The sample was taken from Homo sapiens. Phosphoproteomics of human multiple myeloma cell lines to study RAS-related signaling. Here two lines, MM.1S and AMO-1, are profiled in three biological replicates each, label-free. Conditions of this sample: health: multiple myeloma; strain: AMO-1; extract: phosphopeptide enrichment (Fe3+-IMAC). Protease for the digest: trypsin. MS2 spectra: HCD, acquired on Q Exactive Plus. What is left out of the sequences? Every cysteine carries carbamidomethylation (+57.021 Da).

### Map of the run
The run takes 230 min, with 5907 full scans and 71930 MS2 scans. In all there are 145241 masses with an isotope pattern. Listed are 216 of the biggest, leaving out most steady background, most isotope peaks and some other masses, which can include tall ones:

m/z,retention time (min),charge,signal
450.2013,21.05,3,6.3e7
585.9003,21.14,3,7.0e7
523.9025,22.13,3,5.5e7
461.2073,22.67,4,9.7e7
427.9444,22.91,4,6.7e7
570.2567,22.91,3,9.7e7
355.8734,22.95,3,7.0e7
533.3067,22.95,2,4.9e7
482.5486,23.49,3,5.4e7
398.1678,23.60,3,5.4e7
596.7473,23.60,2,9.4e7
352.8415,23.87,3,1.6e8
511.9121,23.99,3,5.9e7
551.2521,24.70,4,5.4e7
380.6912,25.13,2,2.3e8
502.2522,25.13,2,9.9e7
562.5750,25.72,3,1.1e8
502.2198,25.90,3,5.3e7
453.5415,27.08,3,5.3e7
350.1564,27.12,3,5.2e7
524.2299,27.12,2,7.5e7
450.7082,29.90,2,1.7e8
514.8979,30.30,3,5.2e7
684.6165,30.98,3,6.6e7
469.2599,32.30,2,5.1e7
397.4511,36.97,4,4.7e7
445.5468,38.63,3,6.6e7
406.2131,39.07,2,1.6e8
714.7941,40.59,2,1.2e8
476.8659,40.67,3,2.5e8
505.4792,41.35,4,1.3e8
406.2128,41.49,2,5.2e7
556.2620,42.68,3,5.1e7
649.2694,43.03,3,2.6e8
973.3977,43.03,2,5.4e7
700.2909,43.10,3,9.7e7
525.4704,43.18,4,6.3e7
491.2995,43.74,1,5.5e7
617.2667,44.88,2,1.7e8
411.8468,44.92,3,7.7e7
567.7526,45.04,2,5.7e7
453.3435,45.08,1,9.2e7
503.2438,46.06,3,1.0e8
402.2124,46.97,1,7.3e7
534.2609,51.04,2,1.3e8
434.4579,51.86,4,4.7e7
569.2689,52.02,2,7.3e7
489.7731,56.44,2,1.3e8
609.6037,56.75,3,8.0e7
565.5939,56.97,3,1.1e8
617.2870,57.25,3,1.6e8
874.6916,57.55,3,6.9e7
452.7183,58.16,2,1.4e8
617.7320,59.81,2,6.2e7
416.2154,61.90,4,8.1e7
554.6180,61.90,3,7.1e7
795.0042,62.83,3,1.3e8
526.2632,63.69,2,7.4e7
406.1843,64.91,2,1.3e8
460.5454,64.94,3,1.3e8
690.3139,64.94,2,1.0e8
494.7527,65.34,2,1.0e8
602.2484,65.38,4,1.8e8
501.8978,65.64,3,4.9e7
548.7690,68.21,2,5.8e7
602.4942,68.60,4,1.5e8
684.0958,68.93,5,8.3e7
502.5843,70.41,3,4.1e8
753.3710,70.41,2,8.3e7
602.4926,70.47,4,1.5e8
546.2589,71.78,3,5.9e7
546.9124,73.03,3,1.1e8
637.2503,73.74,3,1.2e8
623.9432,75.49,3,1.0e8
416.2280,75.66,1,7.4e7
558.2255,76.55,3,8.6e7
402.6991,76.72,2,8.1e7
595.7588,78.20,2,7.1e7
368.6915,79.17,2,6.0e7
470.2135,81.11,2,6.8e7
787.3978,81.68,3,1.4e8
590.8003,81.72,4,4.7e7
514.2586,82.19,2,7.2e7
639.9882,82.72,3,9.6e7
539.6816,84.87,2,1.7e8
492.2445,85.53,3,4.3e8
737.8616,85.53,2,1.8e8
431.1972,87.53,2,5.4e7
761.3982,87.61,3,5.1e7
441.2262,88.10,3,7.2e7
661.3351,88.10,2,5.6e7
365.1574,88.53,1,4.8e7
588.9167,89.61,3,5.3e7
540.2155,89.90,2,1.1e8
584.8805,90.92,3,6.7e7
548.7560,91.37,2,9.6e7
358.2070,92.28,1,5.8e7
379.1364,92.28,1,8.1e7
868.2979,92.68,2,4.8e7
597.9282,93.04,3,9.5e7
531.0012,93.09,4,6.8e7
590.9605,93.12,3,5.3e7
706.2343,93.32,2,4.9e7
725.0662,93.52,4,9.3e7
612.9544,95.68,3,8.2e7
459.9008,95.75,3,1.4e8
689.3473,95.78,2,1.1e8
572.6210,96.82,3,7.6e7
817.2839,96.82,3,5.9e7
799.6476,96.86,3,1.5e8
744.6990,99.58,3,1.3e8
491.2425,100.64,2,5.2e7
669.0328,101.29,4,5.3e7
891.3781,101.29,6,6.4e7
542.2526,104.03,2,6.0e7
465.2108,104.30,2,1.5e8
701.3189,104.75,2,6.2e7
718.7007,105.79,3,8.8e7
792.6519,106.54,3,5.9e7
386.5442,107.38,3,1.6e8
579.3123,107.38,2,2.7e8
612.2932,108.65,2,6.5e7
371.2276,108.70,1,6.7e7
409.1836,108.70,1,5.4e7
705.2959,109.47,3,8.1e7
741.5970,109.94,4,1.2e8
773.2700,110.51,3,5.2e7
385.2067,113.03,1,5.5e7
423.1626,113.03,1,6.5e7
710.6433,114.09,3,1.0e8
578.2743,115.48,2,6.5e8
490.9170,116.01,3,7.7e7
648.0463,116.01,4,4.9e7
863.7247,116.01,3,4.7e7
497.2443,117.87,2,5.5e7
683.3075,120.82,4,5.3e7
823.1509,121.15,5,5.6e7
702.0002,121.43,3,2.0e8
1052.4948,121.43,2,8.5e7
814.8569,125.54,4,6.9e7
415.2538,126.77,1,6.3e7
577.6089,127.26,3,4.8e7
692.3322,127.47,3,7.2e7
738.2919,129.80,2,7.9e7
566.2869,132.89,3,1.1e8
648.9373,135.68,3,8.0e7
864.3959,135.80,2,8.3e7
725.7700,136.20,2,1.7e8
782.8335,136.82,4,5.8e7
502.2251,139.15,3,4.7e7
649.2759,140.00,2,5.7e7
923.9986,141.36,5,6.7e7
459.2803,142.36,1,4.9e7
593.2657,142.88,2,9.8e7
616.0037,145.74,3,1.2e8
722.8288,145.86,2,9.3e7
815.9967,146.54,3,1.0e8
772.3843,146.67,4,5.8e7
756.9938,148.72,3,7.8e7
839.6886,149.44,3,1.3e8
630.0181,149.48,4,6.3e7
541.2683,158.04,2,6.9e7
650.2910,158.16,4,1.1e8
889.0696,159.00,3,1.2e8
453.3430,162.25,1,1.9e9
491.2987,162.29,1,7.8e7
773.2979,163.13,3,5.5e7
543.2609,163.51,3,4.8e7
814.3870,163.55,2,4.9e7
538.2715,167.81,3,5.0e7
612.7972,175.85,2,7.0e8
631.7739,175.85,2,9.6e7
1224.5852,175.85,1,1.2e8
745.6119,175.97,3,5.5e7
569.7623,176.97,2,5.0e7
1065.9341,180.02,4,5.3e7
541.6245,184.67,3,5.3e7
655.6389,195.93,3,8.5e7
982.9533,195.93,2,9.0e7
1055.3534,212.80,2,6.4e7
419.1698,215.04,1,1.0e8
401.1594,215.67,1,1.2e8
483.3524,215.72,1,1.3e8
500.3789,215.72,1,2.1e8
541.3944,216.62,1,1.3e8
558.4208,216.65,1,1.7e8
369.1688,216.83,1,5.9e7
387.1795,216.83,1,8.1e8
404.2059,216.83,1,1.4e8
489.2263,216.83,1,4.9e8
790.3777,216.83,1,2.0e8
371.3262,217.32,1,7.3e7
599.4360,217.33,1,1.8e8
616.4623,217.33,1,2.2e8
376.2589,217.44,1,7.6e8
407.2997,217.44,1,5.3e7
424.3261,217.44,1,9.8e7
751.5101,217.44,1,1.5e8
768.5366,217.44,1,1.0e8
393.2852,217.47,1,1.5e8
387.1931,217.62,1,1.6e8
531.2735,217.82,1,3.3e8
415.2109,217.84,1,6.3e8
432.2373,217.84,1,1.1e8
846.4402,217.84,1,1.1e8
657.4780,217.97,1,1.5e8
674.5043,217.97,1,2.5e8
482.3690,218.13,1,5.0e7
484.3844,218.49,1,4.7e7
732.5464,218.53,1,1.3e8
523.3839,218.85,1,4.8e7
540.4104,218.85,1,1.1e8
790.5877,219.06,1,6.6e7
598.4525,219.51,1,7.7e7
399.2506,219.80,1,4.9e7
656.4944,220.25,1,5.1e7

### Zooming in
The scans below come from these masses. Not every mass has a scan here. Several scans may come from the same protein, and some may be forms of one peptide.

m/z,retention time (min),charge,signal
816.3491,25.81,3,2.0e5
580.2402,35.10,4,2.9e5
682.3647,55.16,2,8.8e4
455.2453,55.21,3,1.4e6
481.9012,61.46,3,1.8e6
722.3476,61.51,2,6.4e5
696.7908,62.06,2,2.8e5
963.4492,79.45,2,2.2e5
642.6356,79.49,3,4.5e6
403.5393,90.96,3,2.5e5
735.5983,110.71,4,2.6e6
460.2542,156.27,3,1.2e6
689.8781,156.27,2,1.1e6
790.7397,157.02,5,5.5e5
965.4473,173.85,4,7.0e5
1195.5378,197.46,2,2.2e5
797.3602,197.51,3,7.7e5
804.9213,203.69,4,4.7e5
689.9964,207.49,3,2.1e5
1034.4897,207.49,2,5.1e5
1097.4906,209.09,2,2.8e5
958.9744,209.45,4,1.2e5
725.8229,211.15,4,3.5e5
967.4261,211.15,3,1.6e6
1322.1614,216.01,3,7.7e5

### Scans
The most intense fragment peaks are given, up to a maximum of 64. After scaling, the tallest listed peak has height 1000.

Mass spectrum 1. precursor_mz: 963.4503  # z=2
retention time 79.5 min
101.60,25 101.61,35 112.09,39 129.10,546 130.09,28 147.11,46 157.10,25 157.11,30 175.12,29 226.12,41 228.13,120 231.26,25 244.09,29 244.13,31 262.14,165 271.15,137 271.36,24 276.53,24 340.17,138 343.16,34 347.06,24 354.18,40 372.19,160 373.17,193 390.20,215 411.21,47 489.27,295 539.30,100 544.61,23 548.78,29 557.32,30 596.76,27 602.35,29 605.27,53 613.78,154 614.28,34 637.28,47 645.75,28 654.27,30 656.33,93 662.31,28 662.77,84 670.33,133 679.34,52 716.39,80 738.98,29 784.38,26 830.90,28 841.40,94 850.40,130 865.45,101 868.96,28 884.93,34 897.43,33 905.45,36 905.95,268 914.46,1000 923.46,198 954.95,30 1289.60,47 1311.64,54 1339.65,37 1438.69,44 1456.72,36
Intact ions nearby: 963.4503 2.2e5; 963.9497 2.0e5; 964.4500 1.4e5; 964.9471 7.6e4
Sequence: RNS(ph)AKGCENLNIVQDK (99%)
Protein: FMR1-interacting protein NUFIP2 (NUFIP2, Q7Z417)
Assigned peaks: y1 = 147.11; y2 = 262.14; y3 = 390.20; y4 = 489.27; y5 = 602.35; y6 = 716.39; y11 = 1289.60; b2 = 271.15; b5 = 637.28; b11++ = 662.77; y1-H2O = 129.10; y1-NH3 = 130.09; y2-H2O = 244.13; y3-H2O = 372.19; y3-NH3 = 373.17; b3-H3PO4 = 340.17; b4-H3PO4 = 411.21; b5-H3PO4 = 539.30; b11-H3PO4++ = 613.78; b11-NH3++ = 654.27; b12-H3PO4 = 1339.65; b12-H3PO4++ = 670.33; b15-H3PO4++ = 841.40; p-H3PO4++ = 914.46; internal NL = 228.13; internal EN = 244.09; immonium R-NH3 = 112.09

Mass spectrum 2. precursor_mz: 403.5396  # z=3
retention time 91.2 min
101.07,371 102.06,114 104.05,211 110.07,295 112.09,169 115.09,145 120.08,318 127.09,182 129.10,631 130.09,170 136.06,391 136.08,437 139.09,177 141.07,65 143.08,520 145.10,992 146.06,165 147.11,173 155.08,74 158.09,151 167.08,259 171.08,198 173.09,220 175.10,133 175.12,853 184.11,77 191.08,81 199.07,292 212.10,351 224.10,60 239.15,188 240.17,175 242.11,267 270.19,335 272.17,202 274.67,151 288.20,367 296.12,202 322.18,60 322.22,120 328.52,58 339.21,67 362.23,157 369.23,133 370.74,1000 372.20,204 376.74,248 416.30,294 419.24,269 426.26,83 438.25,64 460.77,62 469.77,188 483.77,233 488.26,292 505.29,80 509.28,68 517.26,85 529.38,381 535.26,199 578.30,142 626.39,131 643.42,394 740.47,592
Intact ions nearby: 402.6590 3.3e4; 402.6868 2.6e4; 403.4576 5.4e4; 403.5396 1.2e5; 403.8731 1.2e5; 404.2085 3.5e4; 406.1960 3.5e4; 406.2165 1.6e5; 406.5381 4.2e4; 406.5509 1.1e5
Sequence: TAS(ph)EPNLKLR (99%)
Protein: Histone deacetylase 4 (HDAC4, P56524)
Assigned peaks: y1 = 175.12; y2 = 288.20; y3 = 416.30; y4 = 529.38; y5 = 643.42; y5++ = 322.22; y6 = 740.47; y6++ = 370.74; b2 = 173.09; y1-NH3 = 158.09; y2-H2O = 270.19; y5-NH3 = 626.39; y6-NH3++ = 362.23; y7-H2O++ = 426.26; y8-H3PO4++ = 469.77; y9-H3PO4++ = 505.29; b2-H2O = 155.08; b3-H3PO4 = 242.11; a2 = 145.10; internal PN-CO = 184.11; internal PN = 212.10; immonium E = 102.06; immonium R-NH3 = 112.09

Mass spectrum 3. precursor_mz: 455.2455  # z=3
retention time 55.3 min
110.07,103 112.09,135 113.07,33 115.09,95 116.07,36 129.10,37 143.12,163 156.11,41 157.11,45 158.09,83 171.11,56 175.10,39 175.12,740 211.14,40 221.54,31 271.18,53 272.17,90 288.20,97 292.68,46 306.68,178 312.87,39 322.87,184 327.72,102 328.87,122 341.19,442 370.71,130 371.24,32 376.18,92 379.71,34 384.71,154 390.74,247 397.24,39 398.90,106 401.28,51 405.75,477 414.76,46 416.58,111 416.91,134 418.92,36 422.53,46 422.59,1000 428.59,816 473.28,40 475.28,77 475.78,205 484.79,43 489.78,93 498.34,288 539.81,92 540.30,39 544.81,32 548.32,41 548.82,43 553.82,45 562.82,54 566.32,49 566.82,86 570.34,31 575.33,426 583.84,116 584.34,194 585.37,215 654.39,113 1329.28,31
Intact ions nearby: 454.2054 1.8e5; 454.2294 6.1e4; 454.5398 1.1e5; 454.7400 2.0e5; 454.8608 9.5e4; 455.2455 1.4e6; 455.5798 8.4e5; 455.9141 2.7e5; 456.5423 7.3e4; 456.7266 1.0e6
Sequence: VAERRS(ph)SPLLR (98%)
Protein: Histone deacetylase 4 (HDAC4, P56524) (or a close relative)
Assigned peaks: y1 = 175.12; y2 = 288.20; y3 = 401.28; y4 = 498.34; y5 = 585.37; b2 = 171.11; b5++ = 306.68; y1-H2O = 157.11; y1-NH3 = 158.09; y2-NH3 = 271.18; y6-H3PO4 = 654.39; y7-H3PO4++ = 405.75; y9-H3PO4++ = 548.32; y10-H3PO4++ = 583.84; b6-H3PO4++ = 341.19; b7-H3PO4++ = 384.71; b9-H3PO4++ = 489.78; a2 = 143.12; p-H3PO4+++ = 422.59; internal PL = 211.14; immonium R-NH3 = 112.09

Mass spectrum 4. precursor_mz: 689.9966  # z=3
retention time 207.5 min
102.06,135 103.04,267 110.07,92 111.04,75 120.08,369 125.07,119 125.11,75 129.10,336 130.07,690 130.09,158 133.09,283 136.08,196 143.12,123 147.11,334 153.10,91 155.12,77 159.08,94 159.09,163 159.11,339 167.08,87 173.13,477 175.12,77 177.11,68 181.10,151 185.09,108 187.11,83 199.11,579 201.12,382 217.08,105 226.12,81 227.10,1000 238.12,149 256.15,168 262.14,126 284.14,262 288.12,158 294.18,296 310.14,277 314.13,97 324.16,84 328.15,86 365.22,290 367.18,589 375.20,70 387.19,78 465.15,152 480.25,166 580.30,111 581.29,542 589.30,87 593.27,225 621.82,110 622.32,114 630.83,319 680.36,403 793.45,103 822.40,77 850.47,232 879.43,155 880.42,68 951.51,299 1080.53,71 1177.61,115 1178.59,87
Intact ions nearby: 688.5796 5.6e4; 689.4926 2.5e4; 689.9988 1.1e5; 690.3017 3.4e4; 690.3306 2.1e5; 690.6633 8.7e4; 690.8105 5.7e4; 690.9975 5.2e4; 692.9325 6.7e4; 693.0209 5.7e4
Sequence: LSPEPWT(ph)PETGLVTDAFK (98%)
Protein: Fatty acid CoA ligase Acsl3 (ACSL3, O95573) (or a close relative)
Assigned peaks: y1 = 147.11; y2 = 294.18; y3 = 365.22; y4 = 480.25; y5 = 581.29; y6 = 680.36; y8 = 850.47; y9 = 951.51; y11 = 1177.61; b2 = 201.12; y1-H2O = 129.10; y1-NH3 = 130.09; y11-H2O++ = 580.30; y12-H3PO4++ = 630.83; a2 = 173.13; internal ETG = 288.12; internal PET-H2O = 310.14; internal SPE = 314.13; internal PEP = 324.16; internal PET = 328.15; internal VTDA = 387.19; internal PWT(ph) = 465.15; immonium E = 102.06; immonium F = 120.08; immonium W = 159.09

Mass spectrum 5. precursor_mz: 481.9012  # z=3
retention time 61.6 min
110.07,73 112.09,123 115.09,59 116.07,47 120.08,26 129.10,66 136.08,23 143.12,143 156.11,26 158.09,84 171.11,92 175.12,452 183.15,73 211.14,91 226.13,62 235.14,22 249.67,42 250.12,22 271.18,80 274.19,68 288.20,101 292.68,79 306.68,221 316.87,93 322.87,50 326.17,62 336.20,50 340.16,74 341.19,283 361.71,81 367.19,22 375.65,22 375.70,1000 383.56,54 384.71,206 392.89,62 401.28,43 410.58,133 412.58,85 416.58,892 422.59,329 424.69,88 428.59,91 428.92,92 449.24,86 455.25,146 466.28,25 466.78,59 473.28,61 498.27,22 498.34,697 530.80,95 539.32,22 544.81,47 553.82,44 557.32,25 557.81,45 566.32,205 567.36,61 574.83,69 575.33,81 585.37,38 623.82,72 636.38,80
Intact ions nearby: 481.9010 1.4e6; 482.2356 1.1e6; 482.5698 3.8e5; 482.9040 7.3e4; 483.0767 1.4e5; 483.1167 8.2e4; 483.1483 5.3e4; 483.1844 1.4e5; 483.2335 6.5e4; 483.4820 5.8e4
Relative to scan 3, the neutral mass is about 79.97 Da heavier. Recurring here: scan 3's b2, b5++, y1, y2, y3 and y4.
Sequence: VAERRS(ph)S(ph)PLLR (99%)
Protein: Histone deacetylase 4 (HDAC4, P56524) (or a close relative)
Assigned peaks: y1 = 175.12; y2 = 288.20; y3 = 401.28; y4 = 498.34; y4++ = 249.67; b2 = 171.11; b5++ = 306.68; y1-NH3 = 158.09; y2-NH3 = 271.18; y5-H3PO4 = 567.36; y10-H3PO4++ = 623.82; b6-H3PO4++ = 341.19; b7-H3PO4++ = 424.69; a2 = 143.12; p-H3PO4+++ = 449.24; immonium R-NH3 = 112.09

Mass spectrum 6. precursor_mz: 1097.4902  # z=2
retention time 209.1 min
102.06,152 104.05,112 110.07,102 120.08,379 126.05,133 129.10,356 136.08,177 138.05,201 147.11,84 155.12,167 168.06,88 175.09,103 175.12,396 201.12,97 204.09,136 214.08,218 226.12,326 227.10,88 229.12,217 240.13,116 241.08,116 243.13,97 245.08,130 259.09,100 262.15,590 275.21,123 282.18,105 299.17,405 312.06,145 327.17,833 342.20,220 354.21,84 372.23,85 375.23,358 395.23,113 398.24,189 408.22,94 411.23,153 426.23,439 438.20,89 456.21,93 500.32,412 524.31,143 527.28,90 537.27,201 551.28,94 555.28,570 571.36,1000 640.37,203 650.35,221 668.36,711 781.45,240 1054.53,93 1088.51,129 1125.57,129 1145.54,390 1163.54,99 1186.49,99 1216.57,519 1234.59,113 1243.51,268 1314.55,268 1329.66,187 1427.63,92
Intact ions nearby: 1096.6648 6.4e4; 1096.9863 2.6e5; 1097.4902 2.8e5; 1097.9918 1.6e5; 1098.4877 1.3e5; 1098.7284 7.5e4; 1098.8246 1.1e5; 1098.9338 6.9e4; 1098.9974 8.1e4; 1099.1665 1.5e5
Sequence: S(ph)GSIVELIAGGGSSCS(ph)PVLSR with an M+1 precursor (50%); else SGS(ph)IVELIAGGGSSCS(ph)PVLSR with an M+1 precursor (40%)
The doubt is over which residue is modified.
Protein: Huntingtin (HTT, P42858)
Assigned peaks (top candidate): y1 = 175.12; y2 = 262.15; y3 = 375.23; y5 = 571.36; y11 = 1186.49; y12 = 1243.51; y13 = 1314.55; y14 = 1427.63; b3 = 312.06; y11-H3PO4 = 1088.51; y12-H3PO4 = 1145.54; y13-H3PO4 = 1216.57; y14-H3PO4 = 1329.66; b3-H3PO4 = 214.08; b4-H3PO4 = 327.17; b5-H3PO4 = 426.23; b6-H3PO4 = 555.28; b7-H3PO4 = 668.36; b8-H3PO4 = 781.45; internal SI = 201.12; internal VE = 229.12; internal EL = 243.13; internal IAGG = 299.17; internal IVE = 342.20; immonium E = 102.06

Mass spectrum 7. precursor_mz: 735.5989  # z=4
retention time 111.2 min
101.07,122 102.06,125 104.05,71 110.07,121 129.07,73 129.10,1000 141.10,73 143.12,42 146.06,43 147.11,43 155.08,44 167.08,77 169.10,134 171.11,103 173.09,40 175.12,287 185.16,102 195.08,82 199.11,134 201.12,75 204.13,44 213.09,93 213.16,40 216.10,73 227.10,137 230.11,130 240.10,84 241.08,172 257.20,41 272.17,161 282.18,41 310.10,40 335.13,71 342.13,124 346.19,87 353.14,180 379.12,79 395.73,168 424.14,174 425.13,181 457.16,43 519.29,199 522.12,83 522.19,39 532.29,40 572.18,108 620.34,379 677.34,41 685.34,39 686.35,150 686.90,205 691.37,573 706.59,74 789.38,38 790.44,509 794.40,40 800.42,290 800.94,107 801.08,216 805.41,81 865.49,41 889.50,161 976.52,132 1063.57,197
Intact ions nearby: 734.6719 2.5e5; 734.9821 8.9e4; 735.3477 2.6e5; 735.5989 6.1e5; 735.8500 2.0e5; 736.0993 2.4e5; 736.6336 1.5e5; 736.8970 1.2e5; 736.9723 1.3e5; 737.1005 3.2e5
Sequence: QES(ph)DPEDDDVKKPALQSSVVATSKER with an M+1 precursor (90%)
Protein: Pinin (PNN, Q9H307)
Assigned peaks: y1 = 175.12; y4 = 519.29; y5 = 620.34; y6 = 691.37; y6++ = 346.19; y7 = 790.44; y7++ = 395.73; y8 = 889.50; y9 = 976.52; y10 = 1063.57; y10++ = 532.29; y15++ = 800.94; y22+++ = 800.42; b2-H2O = 240.10; b2-NH3 = 241.08; b4-H2O = 522.12; a1 = 101.07; a2 = 230.11; internal PA-CO = 141.10; internal VA-CO = 143.12; internal AT-H2O = 155.08; internal PA = 169.10; internal VA = 171.11; internal AT = 173.09; internal PE-CO = 199.11; internal DP = 213.09; internal QS = 216.10; internal PE = 227.10; internal KK = 257.20; internal PAL = 282.18; internal DPE = 342.13; internal DPED = 457.16; internal PEDDD = 572.18; immonium E = 102.06

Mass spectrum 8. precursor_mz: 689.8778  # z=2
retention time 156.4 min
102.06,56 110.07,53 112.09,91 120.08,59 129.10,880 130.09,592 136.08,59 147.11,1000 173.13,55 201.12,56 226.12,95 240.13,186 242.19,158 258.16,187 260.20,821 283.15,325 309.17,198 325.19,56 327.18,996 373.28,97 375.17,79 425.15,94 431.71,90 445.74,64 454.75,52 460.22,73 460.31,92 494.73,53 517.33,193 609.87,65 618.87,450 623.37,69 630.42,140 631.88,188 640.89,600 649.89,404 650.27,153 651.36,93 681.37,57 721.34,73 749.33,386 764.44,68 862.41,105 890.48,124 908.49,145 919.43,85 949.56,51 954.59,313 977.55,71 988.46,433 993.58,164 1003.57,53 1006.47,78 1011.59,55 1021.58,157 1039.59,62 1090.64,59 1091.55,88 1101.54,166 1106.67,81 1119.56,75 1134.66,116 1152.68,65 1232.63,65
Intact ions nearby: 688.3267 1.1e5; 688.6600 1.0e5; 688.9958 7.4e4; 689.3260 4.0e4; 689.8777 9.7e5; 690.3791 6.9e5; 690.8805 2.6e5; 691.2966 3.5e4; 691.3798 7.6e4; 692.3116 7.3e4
Sequence: RTS(ph)PQVLGSILK (98%)
Protein: FMR1-interacting protein NUFIP2 (NUFIP2, Q7Z417)
Assigned peaks: y1 = 147.11; y2 = 260.20; y3 = 373.28; y4 = 460.31; y5 = 517.33; y6 = 630.42; y9 = 954.59; b2 = 258.16; b3 = 425.15; b5 = 650.27; b6 = 749.33; b6++ = 375.17; b7 = 862.41; b7++ = 431.71; b8 = 919.43; b8++ = 460.22; b9 = 1006.47; b10 = 1119.56; b11 = 1232.63; y1-H2O = 129.10; y1-NH3 = 130.09; y2-H2O = 242.19; b3-H3PO4 = 327.18; b6-H3PO4 = 651.36; b7-H3PO4 = 764.44; b9-H3PO4 = 908.49; b9-H2O = 988.46; b9-H3PO4++ = 454.75; b9-H2O++ = 494.73; b10-H3PO4 = 1021.58; b10-H2O = 1101.54; b11-H3PO4 = 1134.66; a6 = 721.34; a10 = 1091.55; p-H3PO4++ = 640.89; p-NH3++ = 681.37; internal SI-CO = 173.13; internal SI = 201.12; internal PQ = 226.12; internal PQV = 325.19; immonium R-NH3 = 112.09

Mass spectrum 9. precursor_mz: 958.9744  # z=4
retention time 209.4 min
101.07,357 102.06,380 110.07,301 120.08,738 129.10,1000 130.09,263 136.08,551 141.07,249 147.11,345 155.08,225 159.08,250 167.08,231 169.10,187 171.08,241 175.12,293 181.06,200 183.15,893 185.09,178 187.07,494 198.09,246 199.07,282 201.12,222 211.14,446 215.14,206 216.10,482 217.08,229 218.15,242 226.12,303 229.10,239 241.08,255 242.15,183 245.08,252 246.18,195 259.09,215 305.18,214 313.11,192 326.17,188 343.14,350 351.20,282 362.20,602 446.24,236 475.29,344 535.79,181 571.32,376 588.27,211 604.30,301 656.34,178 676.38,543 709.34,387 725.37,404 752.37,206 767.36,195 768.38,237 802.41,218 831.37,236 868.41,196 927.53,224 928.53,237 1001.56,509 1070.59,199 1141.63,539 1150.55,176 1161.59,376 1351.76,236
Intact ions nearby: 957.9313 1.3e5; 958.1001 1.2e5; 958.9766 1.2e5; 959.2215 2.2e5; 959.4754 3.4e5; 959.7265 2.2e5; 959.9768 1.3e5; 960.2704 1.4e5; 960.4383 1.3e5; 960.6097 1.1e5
Sequence: ADTSSQGALVFLSKDYEIESQNPLAS(ph)PTNTLLGSAK (90%)
Protein: FMR1-interacting protein NUFIP2 (NUFIP2, Q7Z417)
Assigned peaks: y1 = 147.11; y2 = 218.15; y3 = 305.18; y4 = 362.20; y5 = 475.29; y10 = 1001.56; y14++ = 725.37; b2 = 187.07; y1-H2O = 129.10; y1-NH3 = 130.09; y2-NH3 = 201.12; y11-H3PO4 = 1070.59; y11-H2O = 1150.55; y11-H3PO4++ = 535.79; y12-H3PO4 = 1141.63; y12-H3PO4++ = 571.32; y14-H3PO4 = 1351.76; y14-H3PO4++ = 676.38; b15-NH3++ = 752.37; a2 = 159.08; internal GSA-H2O = 198.09; internal GSA = 216.10; internal GAL = 242.15; immonium Q = 101.07; immonium E = 102.06; immonium F = 120.08; immonium Y = 136.08

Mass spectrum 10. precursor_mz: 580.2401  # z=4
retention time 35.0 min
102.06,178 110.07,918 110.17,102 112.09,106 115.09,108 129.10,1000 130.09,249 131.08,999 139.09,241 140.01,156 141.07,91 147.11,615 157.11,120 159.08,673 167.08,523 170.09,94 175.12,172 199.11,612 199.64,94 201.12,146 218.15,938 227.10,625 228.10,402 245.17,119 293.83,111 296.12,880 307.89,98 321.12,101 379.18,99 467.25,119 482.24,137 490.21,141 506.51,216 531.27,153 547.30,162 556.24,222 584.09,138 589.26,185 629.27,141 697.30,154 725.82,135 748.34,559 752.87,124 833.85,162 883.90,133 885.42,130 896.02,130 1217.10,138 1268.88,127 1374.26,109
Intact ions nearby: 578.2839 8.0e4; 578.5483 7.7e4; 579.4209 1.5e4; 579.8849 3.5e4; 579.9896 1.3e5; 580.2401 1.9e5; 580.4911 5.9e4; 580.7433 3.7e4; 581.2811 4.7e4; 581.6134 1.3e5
Sequence: SAS(ph)PEVSEGHENQHGQESEAK with an M+1 precursor (95%)
Protein: Ribonuclease H1 (RNASEH1, O60930)
Assigned peaks: y1 = 147.11; y2 = 218.15; y7 = 748.34; y12++ = 697.30; y13++ = 725.82; y15++ = 833.85; y15+++ = 556.24; y16+++ = 589.26; b2 = 159.08; y1-H2O = 129.10; y1-NH3 = 130.09; y2-NH3 = 201.12; b2-H2O = 141.07; b3-H3PO4 = 228.10; a2 = 131.08; internal PE-CO = 199.11; internal PE = 227.10; immonium E = 102.06; immonium H = 110.07

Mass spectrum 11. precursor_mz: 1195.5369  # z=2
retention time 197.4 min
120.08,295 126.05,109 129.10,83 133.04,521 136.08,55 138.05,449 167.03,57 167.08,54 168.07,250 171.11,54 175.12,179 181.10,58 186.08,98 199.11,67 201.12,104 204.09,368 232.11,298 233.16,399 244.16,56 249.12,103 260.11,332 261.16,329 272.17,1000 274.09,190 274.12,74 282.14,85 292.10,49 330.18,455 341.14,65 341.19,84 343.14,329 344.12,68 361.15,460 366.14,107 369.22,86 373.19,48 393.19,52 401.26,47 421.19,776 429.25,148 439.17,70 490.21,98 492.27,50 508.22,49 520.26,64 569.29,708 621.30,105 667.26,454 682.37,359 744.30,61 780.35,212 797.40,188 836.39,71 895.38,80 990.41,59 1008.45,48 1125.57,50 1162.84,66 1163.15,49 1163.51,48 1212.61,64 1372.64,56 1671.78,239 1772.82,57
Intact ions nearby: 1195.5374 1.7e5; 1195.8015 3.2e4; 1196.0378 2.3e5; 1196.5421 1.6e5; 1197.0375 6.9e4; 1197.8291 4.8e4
Sequence: FICVTPTTCSNTIDLPMS(ph)PR (99%)
Protein: Signal transducer and activator of transcription 3 (STAT3, P40763)
Assigned peaks: y1 = 175.12; y2 = 272.17; y3 = 439.17; y5 = 667.26; y6 = 780.35; y7 = 895.38; y8 = 1008.45; b2 = 261.16; b3 = 421.19; b4 = 520.26; b5 = 621.30; y3-H3PO4 = 341.19; y5-H3PO4 = 569.29; y6-H3PO4 = 682.37; y7-H3PO4 = 797.40; y10-H3PO4 = 1125.57; y11-H3PO4 = 1212.61; y12-H3PO4 = 1372.64; y15-H3PO4 = 1671.78; y15-H3PO4++ = 836.39; y16-H3PO4 = 1772.82; a2 = 233.16; a3 = 393.19; internal TP-CO = 171.11; internal TP-H2O = 181.10; internal TP = 199.11; internal VT = 201.12; internal CV-CO = 232.11; internal CV = 260.11; internal IC = 274.12; internal CVT-H2O = 343.14; internal CVT = 361.15; internal ICV = 373.19; immonium F = 120.08; immonium C(cam) = 133.04

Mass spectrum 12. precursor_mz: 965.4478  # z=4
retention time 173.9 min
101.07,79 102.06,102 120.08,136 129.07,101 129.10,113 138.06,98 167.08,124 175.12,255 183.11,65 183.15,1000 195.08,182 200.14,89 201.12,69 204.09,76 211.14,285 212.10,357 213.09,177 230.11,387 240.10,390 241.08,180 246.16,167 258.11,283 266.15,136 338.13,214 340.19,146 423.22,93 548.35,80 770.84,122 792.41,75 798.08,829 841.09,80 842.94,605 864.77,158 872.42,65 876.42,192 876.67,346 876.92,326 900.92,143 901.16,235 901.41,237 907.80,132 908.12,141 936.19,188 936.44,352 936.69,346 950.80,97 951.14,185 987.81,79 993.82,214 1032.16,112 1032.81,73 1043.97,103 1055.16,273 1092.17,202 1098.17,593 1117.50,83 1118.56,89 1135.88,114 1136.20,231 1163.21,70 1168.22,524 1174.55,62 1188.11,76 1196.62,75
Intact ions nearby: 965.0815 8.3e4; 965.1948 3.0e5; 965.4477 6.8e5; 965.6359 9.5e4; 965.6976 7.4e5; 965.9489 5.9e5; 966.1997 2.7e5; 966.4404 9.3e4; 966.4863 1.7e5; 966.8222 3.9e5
Sequence: QEPIES(ph)DEEEAEPPREVEPGQRQPSEQELLFR with an M+1 precursor (90%)
Protein: Histone deacetylase 4 (HDAC4, P56524)
Assigned peaks: y1 = 175.12; y4 = 548.35; y14++ = 842.94; y20++ = 1196.62; y20+++ = 798.08; y21+++ = 841.09; y22+++ = 864.77; y23+++ = 907.80; y24+++ = 950.80; y25+++ = 993.82; y26+++ = 1032.16; y30++++ = 900.92; b2 = 258.11; y20-NH3++ = 1188.11; b2-H2O = 240.10; b2-NH3 = 241.08; b3-NH3 = 338.13; a1 = 101.07; a2 = 230.11; internal EPI = 340.19; immonium E = 102.06; immonium F = 120.08; y30++++ isotope = 901.16; y30++++ 2nd isotope = 901.41; y24+++ isotope = 951.14

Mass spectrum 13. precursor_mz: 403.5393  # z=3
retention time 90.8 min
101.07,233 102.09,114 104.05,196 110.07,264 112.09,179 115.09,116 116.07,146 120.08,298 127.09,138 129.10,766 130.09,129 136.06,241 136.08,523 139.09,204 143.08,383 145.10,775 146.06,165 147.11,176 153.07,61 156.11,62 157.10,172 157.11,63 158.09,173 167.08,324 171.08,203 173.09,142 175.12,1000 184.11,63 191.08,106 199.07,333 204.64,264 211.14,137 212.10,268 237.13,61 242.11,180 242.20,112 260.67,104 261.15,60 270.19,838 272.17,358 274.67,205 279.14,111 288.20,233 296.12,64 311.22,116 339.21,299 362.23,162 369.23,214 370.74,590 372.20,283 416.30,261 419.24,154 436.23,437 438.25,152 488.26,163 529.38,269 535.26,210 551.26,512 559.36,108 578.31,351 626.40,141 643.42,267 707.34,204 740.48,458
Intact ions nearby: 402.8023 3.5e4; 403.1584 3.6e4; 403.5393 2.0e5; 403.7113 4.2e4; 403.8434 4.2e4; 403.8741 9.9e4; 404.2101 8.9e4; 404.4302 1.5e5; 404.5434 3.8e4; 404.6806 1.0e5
The same precursor as scan 2 and at about the same time. Recurring here: that scan's b2, y1, y2, y3, y4, y5, y6 and y6++.
Sequence: TAS(ph)EPNLKLR (85%); else T(ph)ASEPNLKLR (15%)
The doubt is over which residue is modified.
Protein: Histone deacetylase 4 (HDAC4, P56524)
Assigned peaks (top candidate): y1 = 175.12; y2 = 288.20; y3 = 416.30; y4 = 529.38; y5 = 643.42; y6 = 740.48; y6++ = 370.74; b2 = 173.09; y1-H2O = 157.11; y1-NH3 = 158.09; y2-H2O = 270.19; y5-NH3 = 626.40; y6-NH3++ = 362.23; b3-H3PO4 = 242.11; a2 = 145.10; immonium R-NH3 = 112.09

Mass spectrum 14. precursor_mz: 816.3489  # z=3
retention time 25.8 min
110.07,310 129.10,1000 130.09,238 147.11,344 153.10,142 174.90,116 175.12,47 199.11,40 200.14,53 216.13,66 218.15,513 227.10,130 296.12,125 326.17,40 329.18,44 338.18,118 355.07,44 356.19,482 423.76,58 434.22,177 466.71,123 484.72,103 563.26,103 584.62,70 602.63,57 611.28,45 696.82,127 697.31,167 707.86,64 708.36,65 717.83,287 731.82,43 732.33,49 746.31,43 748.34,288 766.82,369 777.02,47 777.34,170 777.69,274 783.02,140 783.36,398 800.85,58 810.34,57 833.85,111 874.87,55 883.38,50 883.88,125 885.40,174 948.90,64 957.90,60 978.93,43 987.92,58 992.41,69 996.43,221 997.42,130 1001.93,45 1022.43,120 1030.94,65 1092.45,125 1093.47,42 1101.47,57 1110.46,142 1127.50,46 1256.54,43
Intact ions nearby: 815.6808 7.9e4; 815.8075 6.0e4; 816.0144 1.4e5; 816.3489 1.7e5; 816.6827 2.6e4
Sequence: KSAS(ph)PEVSEGHENQHGQESEAK with an M+2 precursor (98%)
Protein: Ribonuclease H1 (RNASEH1, O60930)
Assigned peaks: y1 = 147.11; y2 = 218.15; y4 = 434.22; y5 = 563.26; y7 = 748.34; y8 = 885.40; y10 = 1127.50; y11 = 1256.54; y12++ = 697.31; y15++ = 833.85; y16++ = 883.38; y18++ = 996.43; b2 = 216.13; y1-H2O = 129.10; y1-NH3 = 130.09; y2-H2O = 200.14; y3-H2O = 329.18; y10-NH3 = 1110.46; y16-NH3++ = 874.87; y18-NH3++ = 987.92; y19-H3PO4++ = 1030.94; b2-NH3 = 199.11; b4-H3PO4 = 356.19; b14-H3PO4++ = 731.82; b18-H2O++ = 997.42; p-H3PO4+++ = 783.02; internal PE = 227.10; immonium H = 110.07; b14-H3PO4++ isotope = 732.33; p-H3PO4+++ isotope = 783.36; y16++ isotope = 883.88

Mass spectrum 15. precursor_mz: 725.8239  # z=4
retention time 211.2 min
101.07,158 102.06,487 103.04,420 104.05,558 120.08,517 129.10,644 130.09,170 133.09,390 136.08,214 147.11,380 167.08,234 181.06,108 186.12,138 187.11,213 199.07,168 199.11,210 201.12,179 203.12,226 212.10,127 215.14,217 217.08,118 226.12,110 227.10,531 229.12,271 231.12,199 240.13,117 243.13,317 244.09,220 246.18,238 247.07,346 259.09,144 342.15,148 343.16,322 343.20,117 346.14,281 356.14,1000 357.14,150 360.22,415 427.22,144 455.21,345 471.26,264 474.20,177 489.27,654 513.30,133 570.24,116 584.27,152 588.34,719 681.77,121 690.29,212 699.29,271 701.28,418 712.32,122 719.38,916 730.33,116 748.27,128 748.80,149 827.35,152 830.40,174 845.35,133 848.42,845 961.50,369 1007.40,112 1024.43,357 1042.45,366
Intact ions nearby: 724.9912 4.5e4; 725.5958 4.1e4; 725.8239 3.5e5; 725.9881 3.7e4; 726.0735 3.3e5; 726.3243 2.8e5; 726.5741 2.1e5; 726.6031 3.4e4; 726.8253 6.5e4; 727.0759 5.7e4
Sequence: ESEKQQDS(ph)QPEEVMDVLEMVENVK (98%)
Protein: Pinin (PNN, Q9H307)
Assigned peaks: y1 = 147.11; y2 = 246.18; y3 = 360.22; y4 = 489.27; y5 = 588.34; y6 = 719.38; y7 = 848.42; y8 = 961.50; b2 = 217.08; b6 = 730.33; y1-H2O = 129.10; y1-NH3 = 130.09; y3-NH3 = 343.20; y4-H2O = 471.26; y7-H2O = 830.40; b2-H2O = 199.07; b5-H2O = 584.27; b6-H2O = 712.32; b7-H2O = 827.35; b9-H3PO4 = 1042.45; b12-H3PO4++ = 699.29; a1 = 102.06; internal PE-CO = 199.11; internal EV-CO = 201.12; internal VM-CO = 203.12; internal LE-CO = 215.14; internal QP = 226.12; internal PE = 227.10; internal EV = 229.12; internal VM = 231.12; internal LE = 243.13; internal QD = 244.09; internal MD = 247.07; internal EE = 259.09; internal VEN = 343.16; internal VMD = 346.14; internal PEE = 356.14; internal PEEV = 455.21; internal MVEN = 474.20; internal PEEVMD = 701.28; immonium Q = 101.07; immonium M = 104.05

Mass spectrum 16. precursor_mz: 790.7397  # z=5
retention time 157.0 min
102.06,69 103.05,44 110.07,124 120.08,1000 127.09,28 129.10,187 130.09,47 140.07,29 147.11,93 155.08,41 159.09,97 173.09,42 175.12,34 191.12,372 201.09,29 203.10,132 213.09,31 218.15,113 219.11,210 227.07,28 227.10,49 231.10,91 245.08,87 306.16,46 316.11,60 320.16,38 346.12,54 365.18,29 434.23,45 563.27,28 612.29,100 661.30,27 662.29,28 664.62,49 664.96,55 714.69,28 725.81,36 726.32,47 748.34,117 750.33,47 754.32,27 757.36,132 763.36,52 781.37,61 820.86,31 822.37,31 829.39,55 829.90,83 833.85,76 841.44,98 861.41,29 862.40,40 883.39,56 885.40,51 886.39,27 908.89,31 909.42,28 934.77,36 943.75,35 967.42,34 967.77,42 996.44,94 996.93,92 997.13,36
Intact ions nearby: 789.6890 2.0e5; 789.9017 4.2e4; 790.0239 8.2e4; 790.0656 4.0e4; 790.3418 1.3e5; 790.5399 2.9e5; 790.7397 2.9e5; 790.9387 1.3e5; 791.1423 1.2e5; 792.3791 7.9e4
Sequence: FATEDEAWAFVRKS(ph)AS(ph)PEVSEGHENQHGQESEAK with an M+2 precursor (75%); else FAT(ph)EDEAWAFVRKSAS(ph)PEVSEGHENQHGQESEAK with an M+2 precursor (5%)
The doubt is over which residue is modified.
Protein: Ribonuclease H1 (RNASEH1, O60930)
Assigned peaks (top candidate): y1 = 147.11; y2 = 218.15; y4 = 434.23; y5 = 563.27; y7 = 748.34; y8 = 885.40; y13++ = 725.81; y15++ = 833.85; y16++ = 883.39; y18++ = 996.44; y18+++ = 664.62; b2 = 219.11; b3 = 320.16; y1-H2O = 129.10; y1-NH3 = 130.09; b15-H2O++ = 886.39; a2 = 191.12; internal AT-H2O = 155.08; internal AT = 173.09; internal EA = 201.09; internal TE-CO = 203.10; internal TE-H2O = 213.09; internal ED-H2O = 227.07; internal PE = 227.10; internal TE = 231.10; internal ED = 245.08; internal DEA = 316.11; internal TED = 346.12; immonium E = 102.06; immonium H = 110.07; immonium F = 120.08; immonium W = 159.09

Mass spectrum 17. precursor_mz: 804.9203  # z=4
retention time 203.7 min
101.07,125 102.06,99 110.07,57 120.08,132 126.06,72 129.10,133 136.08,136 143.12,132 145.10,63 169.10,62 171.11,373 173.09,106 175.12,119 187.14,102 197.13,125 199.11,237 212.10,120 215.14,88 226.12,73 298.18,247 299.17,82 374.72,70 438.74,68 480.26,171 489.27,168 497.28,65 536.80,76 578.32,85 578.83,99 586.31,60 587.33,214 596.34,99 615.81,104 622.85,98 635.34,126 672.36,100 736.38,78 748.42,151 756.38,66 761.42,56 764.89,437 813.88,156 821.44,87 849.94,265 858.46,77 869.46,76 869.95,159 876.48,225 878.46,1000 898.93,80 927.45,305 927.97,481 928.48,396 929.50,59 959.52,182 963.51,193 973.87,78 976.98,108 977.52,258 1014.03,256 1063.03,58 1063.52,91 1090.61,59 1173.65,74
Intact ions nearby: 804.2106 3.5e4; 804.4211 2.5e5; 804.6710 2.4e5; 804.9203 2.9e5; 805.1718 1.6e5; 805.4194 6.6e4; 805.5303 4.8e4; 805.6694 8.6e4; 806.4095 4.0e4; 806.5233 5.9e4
Sequence: TPPPELLQTLTAVGGIGQLT(ph)AAKEESGGRSR with an M+2 precursor (40%); else TPPPELLQTLTAVGGIGQLTAAKEES(ph)GGRSR with an M+2 precursor (30%); else TPPPELLQTLTAVGGIGQLTAAKEESGGRS(ph)R with an M+2 precursor (30%)
The doubt is over which residue is modified.
Protein: Huntingtin (HTT, P42858)
Assigned peaks (top candidate): y1 = 175.12; y15++ = 813.88; y17++ = 898.93; y18++ = 927.45; y19++ = 976.98; y21++ = 1063.03; b2 = 199.11; b6 = 635.34; b7 = 748.42; b8 = 876.48; b9 = 977.52; b10 = 1090.61; y12-H3PO4++ = 615.81; y13-H3PO4++ = 672.36; y14-H3PO4++ = 736.38; y15-H3PO4++ = 764.89; y16-H3PO4++ = 821.44; y17-H3PO4++ = 849.94; y18-H3PO4++ = 878.46; y20-H3PO4++ = 963.51; y21-H3PO4++ = 1014.03; b8-H2O = 858.46; b9-H2O = 959.52; b11-H2O = 1173.65; a2 = 171.11; internal TA-CO = 145.10; internal TA = 173.09; internal TL-CO = 187.14; internal TL-H2O = 197.13; internal TL = 215.14; immonium Q = 101.07; immonium E = 102.06; y21++ isotope = 1063.52

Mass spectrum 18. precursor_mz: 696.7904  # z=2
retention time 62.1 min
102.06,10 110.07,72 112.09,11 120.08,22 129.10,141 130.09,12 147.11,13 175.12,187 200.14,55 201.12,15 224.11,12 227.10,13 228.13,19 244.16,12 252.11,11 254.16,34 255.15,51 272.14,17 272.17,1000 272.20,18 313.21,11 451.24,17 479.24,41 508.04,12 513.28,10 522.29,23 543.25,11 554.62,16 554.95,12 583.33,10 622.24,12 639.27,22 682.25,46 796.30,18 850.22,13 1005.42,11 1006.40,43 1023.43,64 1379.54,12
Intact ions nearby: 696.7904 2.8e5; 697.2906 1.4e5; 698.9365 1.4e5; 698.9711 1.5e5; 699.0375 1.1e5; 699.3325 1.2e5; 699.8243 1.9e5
Sequence: NLNHCISS(ph)DPR (50%); else NLNHCIS(ph)SDPR (50%)
The doubt is over which residue is modified.
Protein: Histone deacetylase 4 (HDAC4, P56524)
Assigned peaks (top candidate): y1 = 175.12; y2 = 272.17; b2 = 228.13; b4 = 479.24; b5 = 639.27; y2-H2O = 254.16; y2-NH3 = 255.15; y5-H3PO4 = 543.25; b5-NH3 = 622.24; b9-H3PO4 = 1023.43; a2 = 200.14; a4 = 451.24; internal IS = 201.12; internal NH-CO = 224.11; internal NH = 252.11; immonium H = 110.07; immonium R-NH3 = 112.09

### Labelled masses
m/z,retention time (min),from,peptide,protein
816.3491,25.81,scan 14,KSAS(ph)PEVSEGHENQHGQESEAK with an M+2 precursor,RNASEH1
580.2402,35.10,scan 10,SAS(ph)PEVSEGHENQHGQESEAK with an M+1 precursor,RNASEH1
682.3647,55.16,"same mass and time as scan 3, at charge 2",VAERRS(ph)SPLLR,HDAC4 (or a close relative)
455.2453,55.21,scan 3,VAERRS(ph)SPLLR,HDAC4 (or a close relative)
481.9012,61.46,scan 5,VAERRS(ph)S(ph)PLLR,HDAC4 (or a close relative)
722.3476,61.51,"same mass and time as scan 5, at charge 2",VAERRS(ph)S(ph)PLLR,HDAC4 (or a close relative)
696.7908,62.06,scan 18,NLNHCISS(ph)DPR (site uncertain),HDAC4
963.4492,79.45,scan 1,RNS(ph)AKGCENLNIVQDK,NUFIP2
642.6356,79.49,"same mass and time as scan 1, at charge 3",RNS(ph)AKGCENLNIVQDK,NUFIP2
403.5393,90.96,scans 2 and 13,TAS(ph)EPNLKLR,HDAC4
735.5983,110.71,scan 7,QES(ph)DPEDDDVKKPALQSSVVATSKER with an M+1 precursor,PNN
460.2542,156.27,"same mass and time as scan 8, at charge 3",RTS(ph)PQVLGSILK,NUFIP2
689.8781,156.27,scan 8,RTS(ph)PQVLGSILK,NUFIP2
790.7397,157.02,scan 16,FATEDEAWAFVRKS(ph)AS(ph)PEVSEGHENQHGQESEAK with an M+2 precursor (site uncertain),RNASEH1
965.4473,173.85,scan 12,QEPIES(ph)DEEEAEPPREVEPGQRQPSEQELLFR with an M+1 precursor,HDAC4
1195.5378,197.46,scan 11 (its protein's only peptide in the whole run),FICVTPTTCSNTIDLPMS(ph)PR,STAT3 (rests on one peptide)
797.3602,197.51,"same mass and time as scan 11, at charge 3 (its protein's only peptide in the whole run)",FICVTPTTCSNTIDLPMS(ph)PR,STAT3 (rests on one peptide)
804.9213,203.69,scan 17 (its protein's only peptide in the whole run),TPPPELLQTLTAVGGIGQLT(ph)AAKEESGGRSR with an M+2 precursor (site uncertain),HTT (rests on one peptide)
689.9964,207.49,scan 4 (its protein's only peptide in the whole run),LSPEPWT(ph)PETGLVTDAFK,ACSL3 (or a close relative) (rests on one peptide)
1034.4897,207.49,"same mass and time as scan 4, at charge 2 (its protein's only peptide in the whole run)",LSPEPWT(ph)PETGLVTDAFK,ACSL3 (or a close relative) (rests on one peptide)
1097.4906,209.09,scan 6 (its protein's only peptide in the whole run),S(ph)GSIVELIAGGGSSCS(ph)PVLSR with an M+1 precursor (site uncertain),HTT (rests on one peptide)
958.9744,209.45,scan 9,ADTSSQGALVFLSKDYEIESQNPLAS(ph)PTNTLLGSAK,NUFIP2
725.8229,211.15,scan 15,ESEKQQDS(ph)QPEEVMDVLEMVENVK,PNN
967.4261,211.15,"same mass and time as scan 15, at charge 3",ESEKQQDS(ph)QPEEVMDVLEMVENVK,PNN
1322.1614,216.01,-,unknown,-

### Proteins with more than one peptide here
- Scans 1, 8 and 9: 3 peptides of FMR1-interacting protein NUFIP2 (NUFIP2, Q7Z417). These scans cover residues 228-243, 570-581 and 604-639 of its 695 residues.
- Scans 2, 3, 5, 12, 13 and 18: 4 peptides of Histone deacetylase 4 (HDAC4, P56524). These scans cover residues 190-200, 244-253, 260-270 and 560-591 of its 1084 residues. 1 of the peptides could also come from a close relative.
- Scans 6 and 17: 2 peptides of Huntingtin (HTT, P42858). These scans cover residues 386-437 of its 3142 residues.
- Scans 7 and 15: 2 peptides of Pinin (PNN, Q9H307). These scans cover residues 98-123 and 374-397 of its 717 residues.
- Scans 10, 14 and 16: 3 peptides of Ribonuclease H1 (RNASEH1, O60930). These scans cover residues 61-94 of its 286 residues.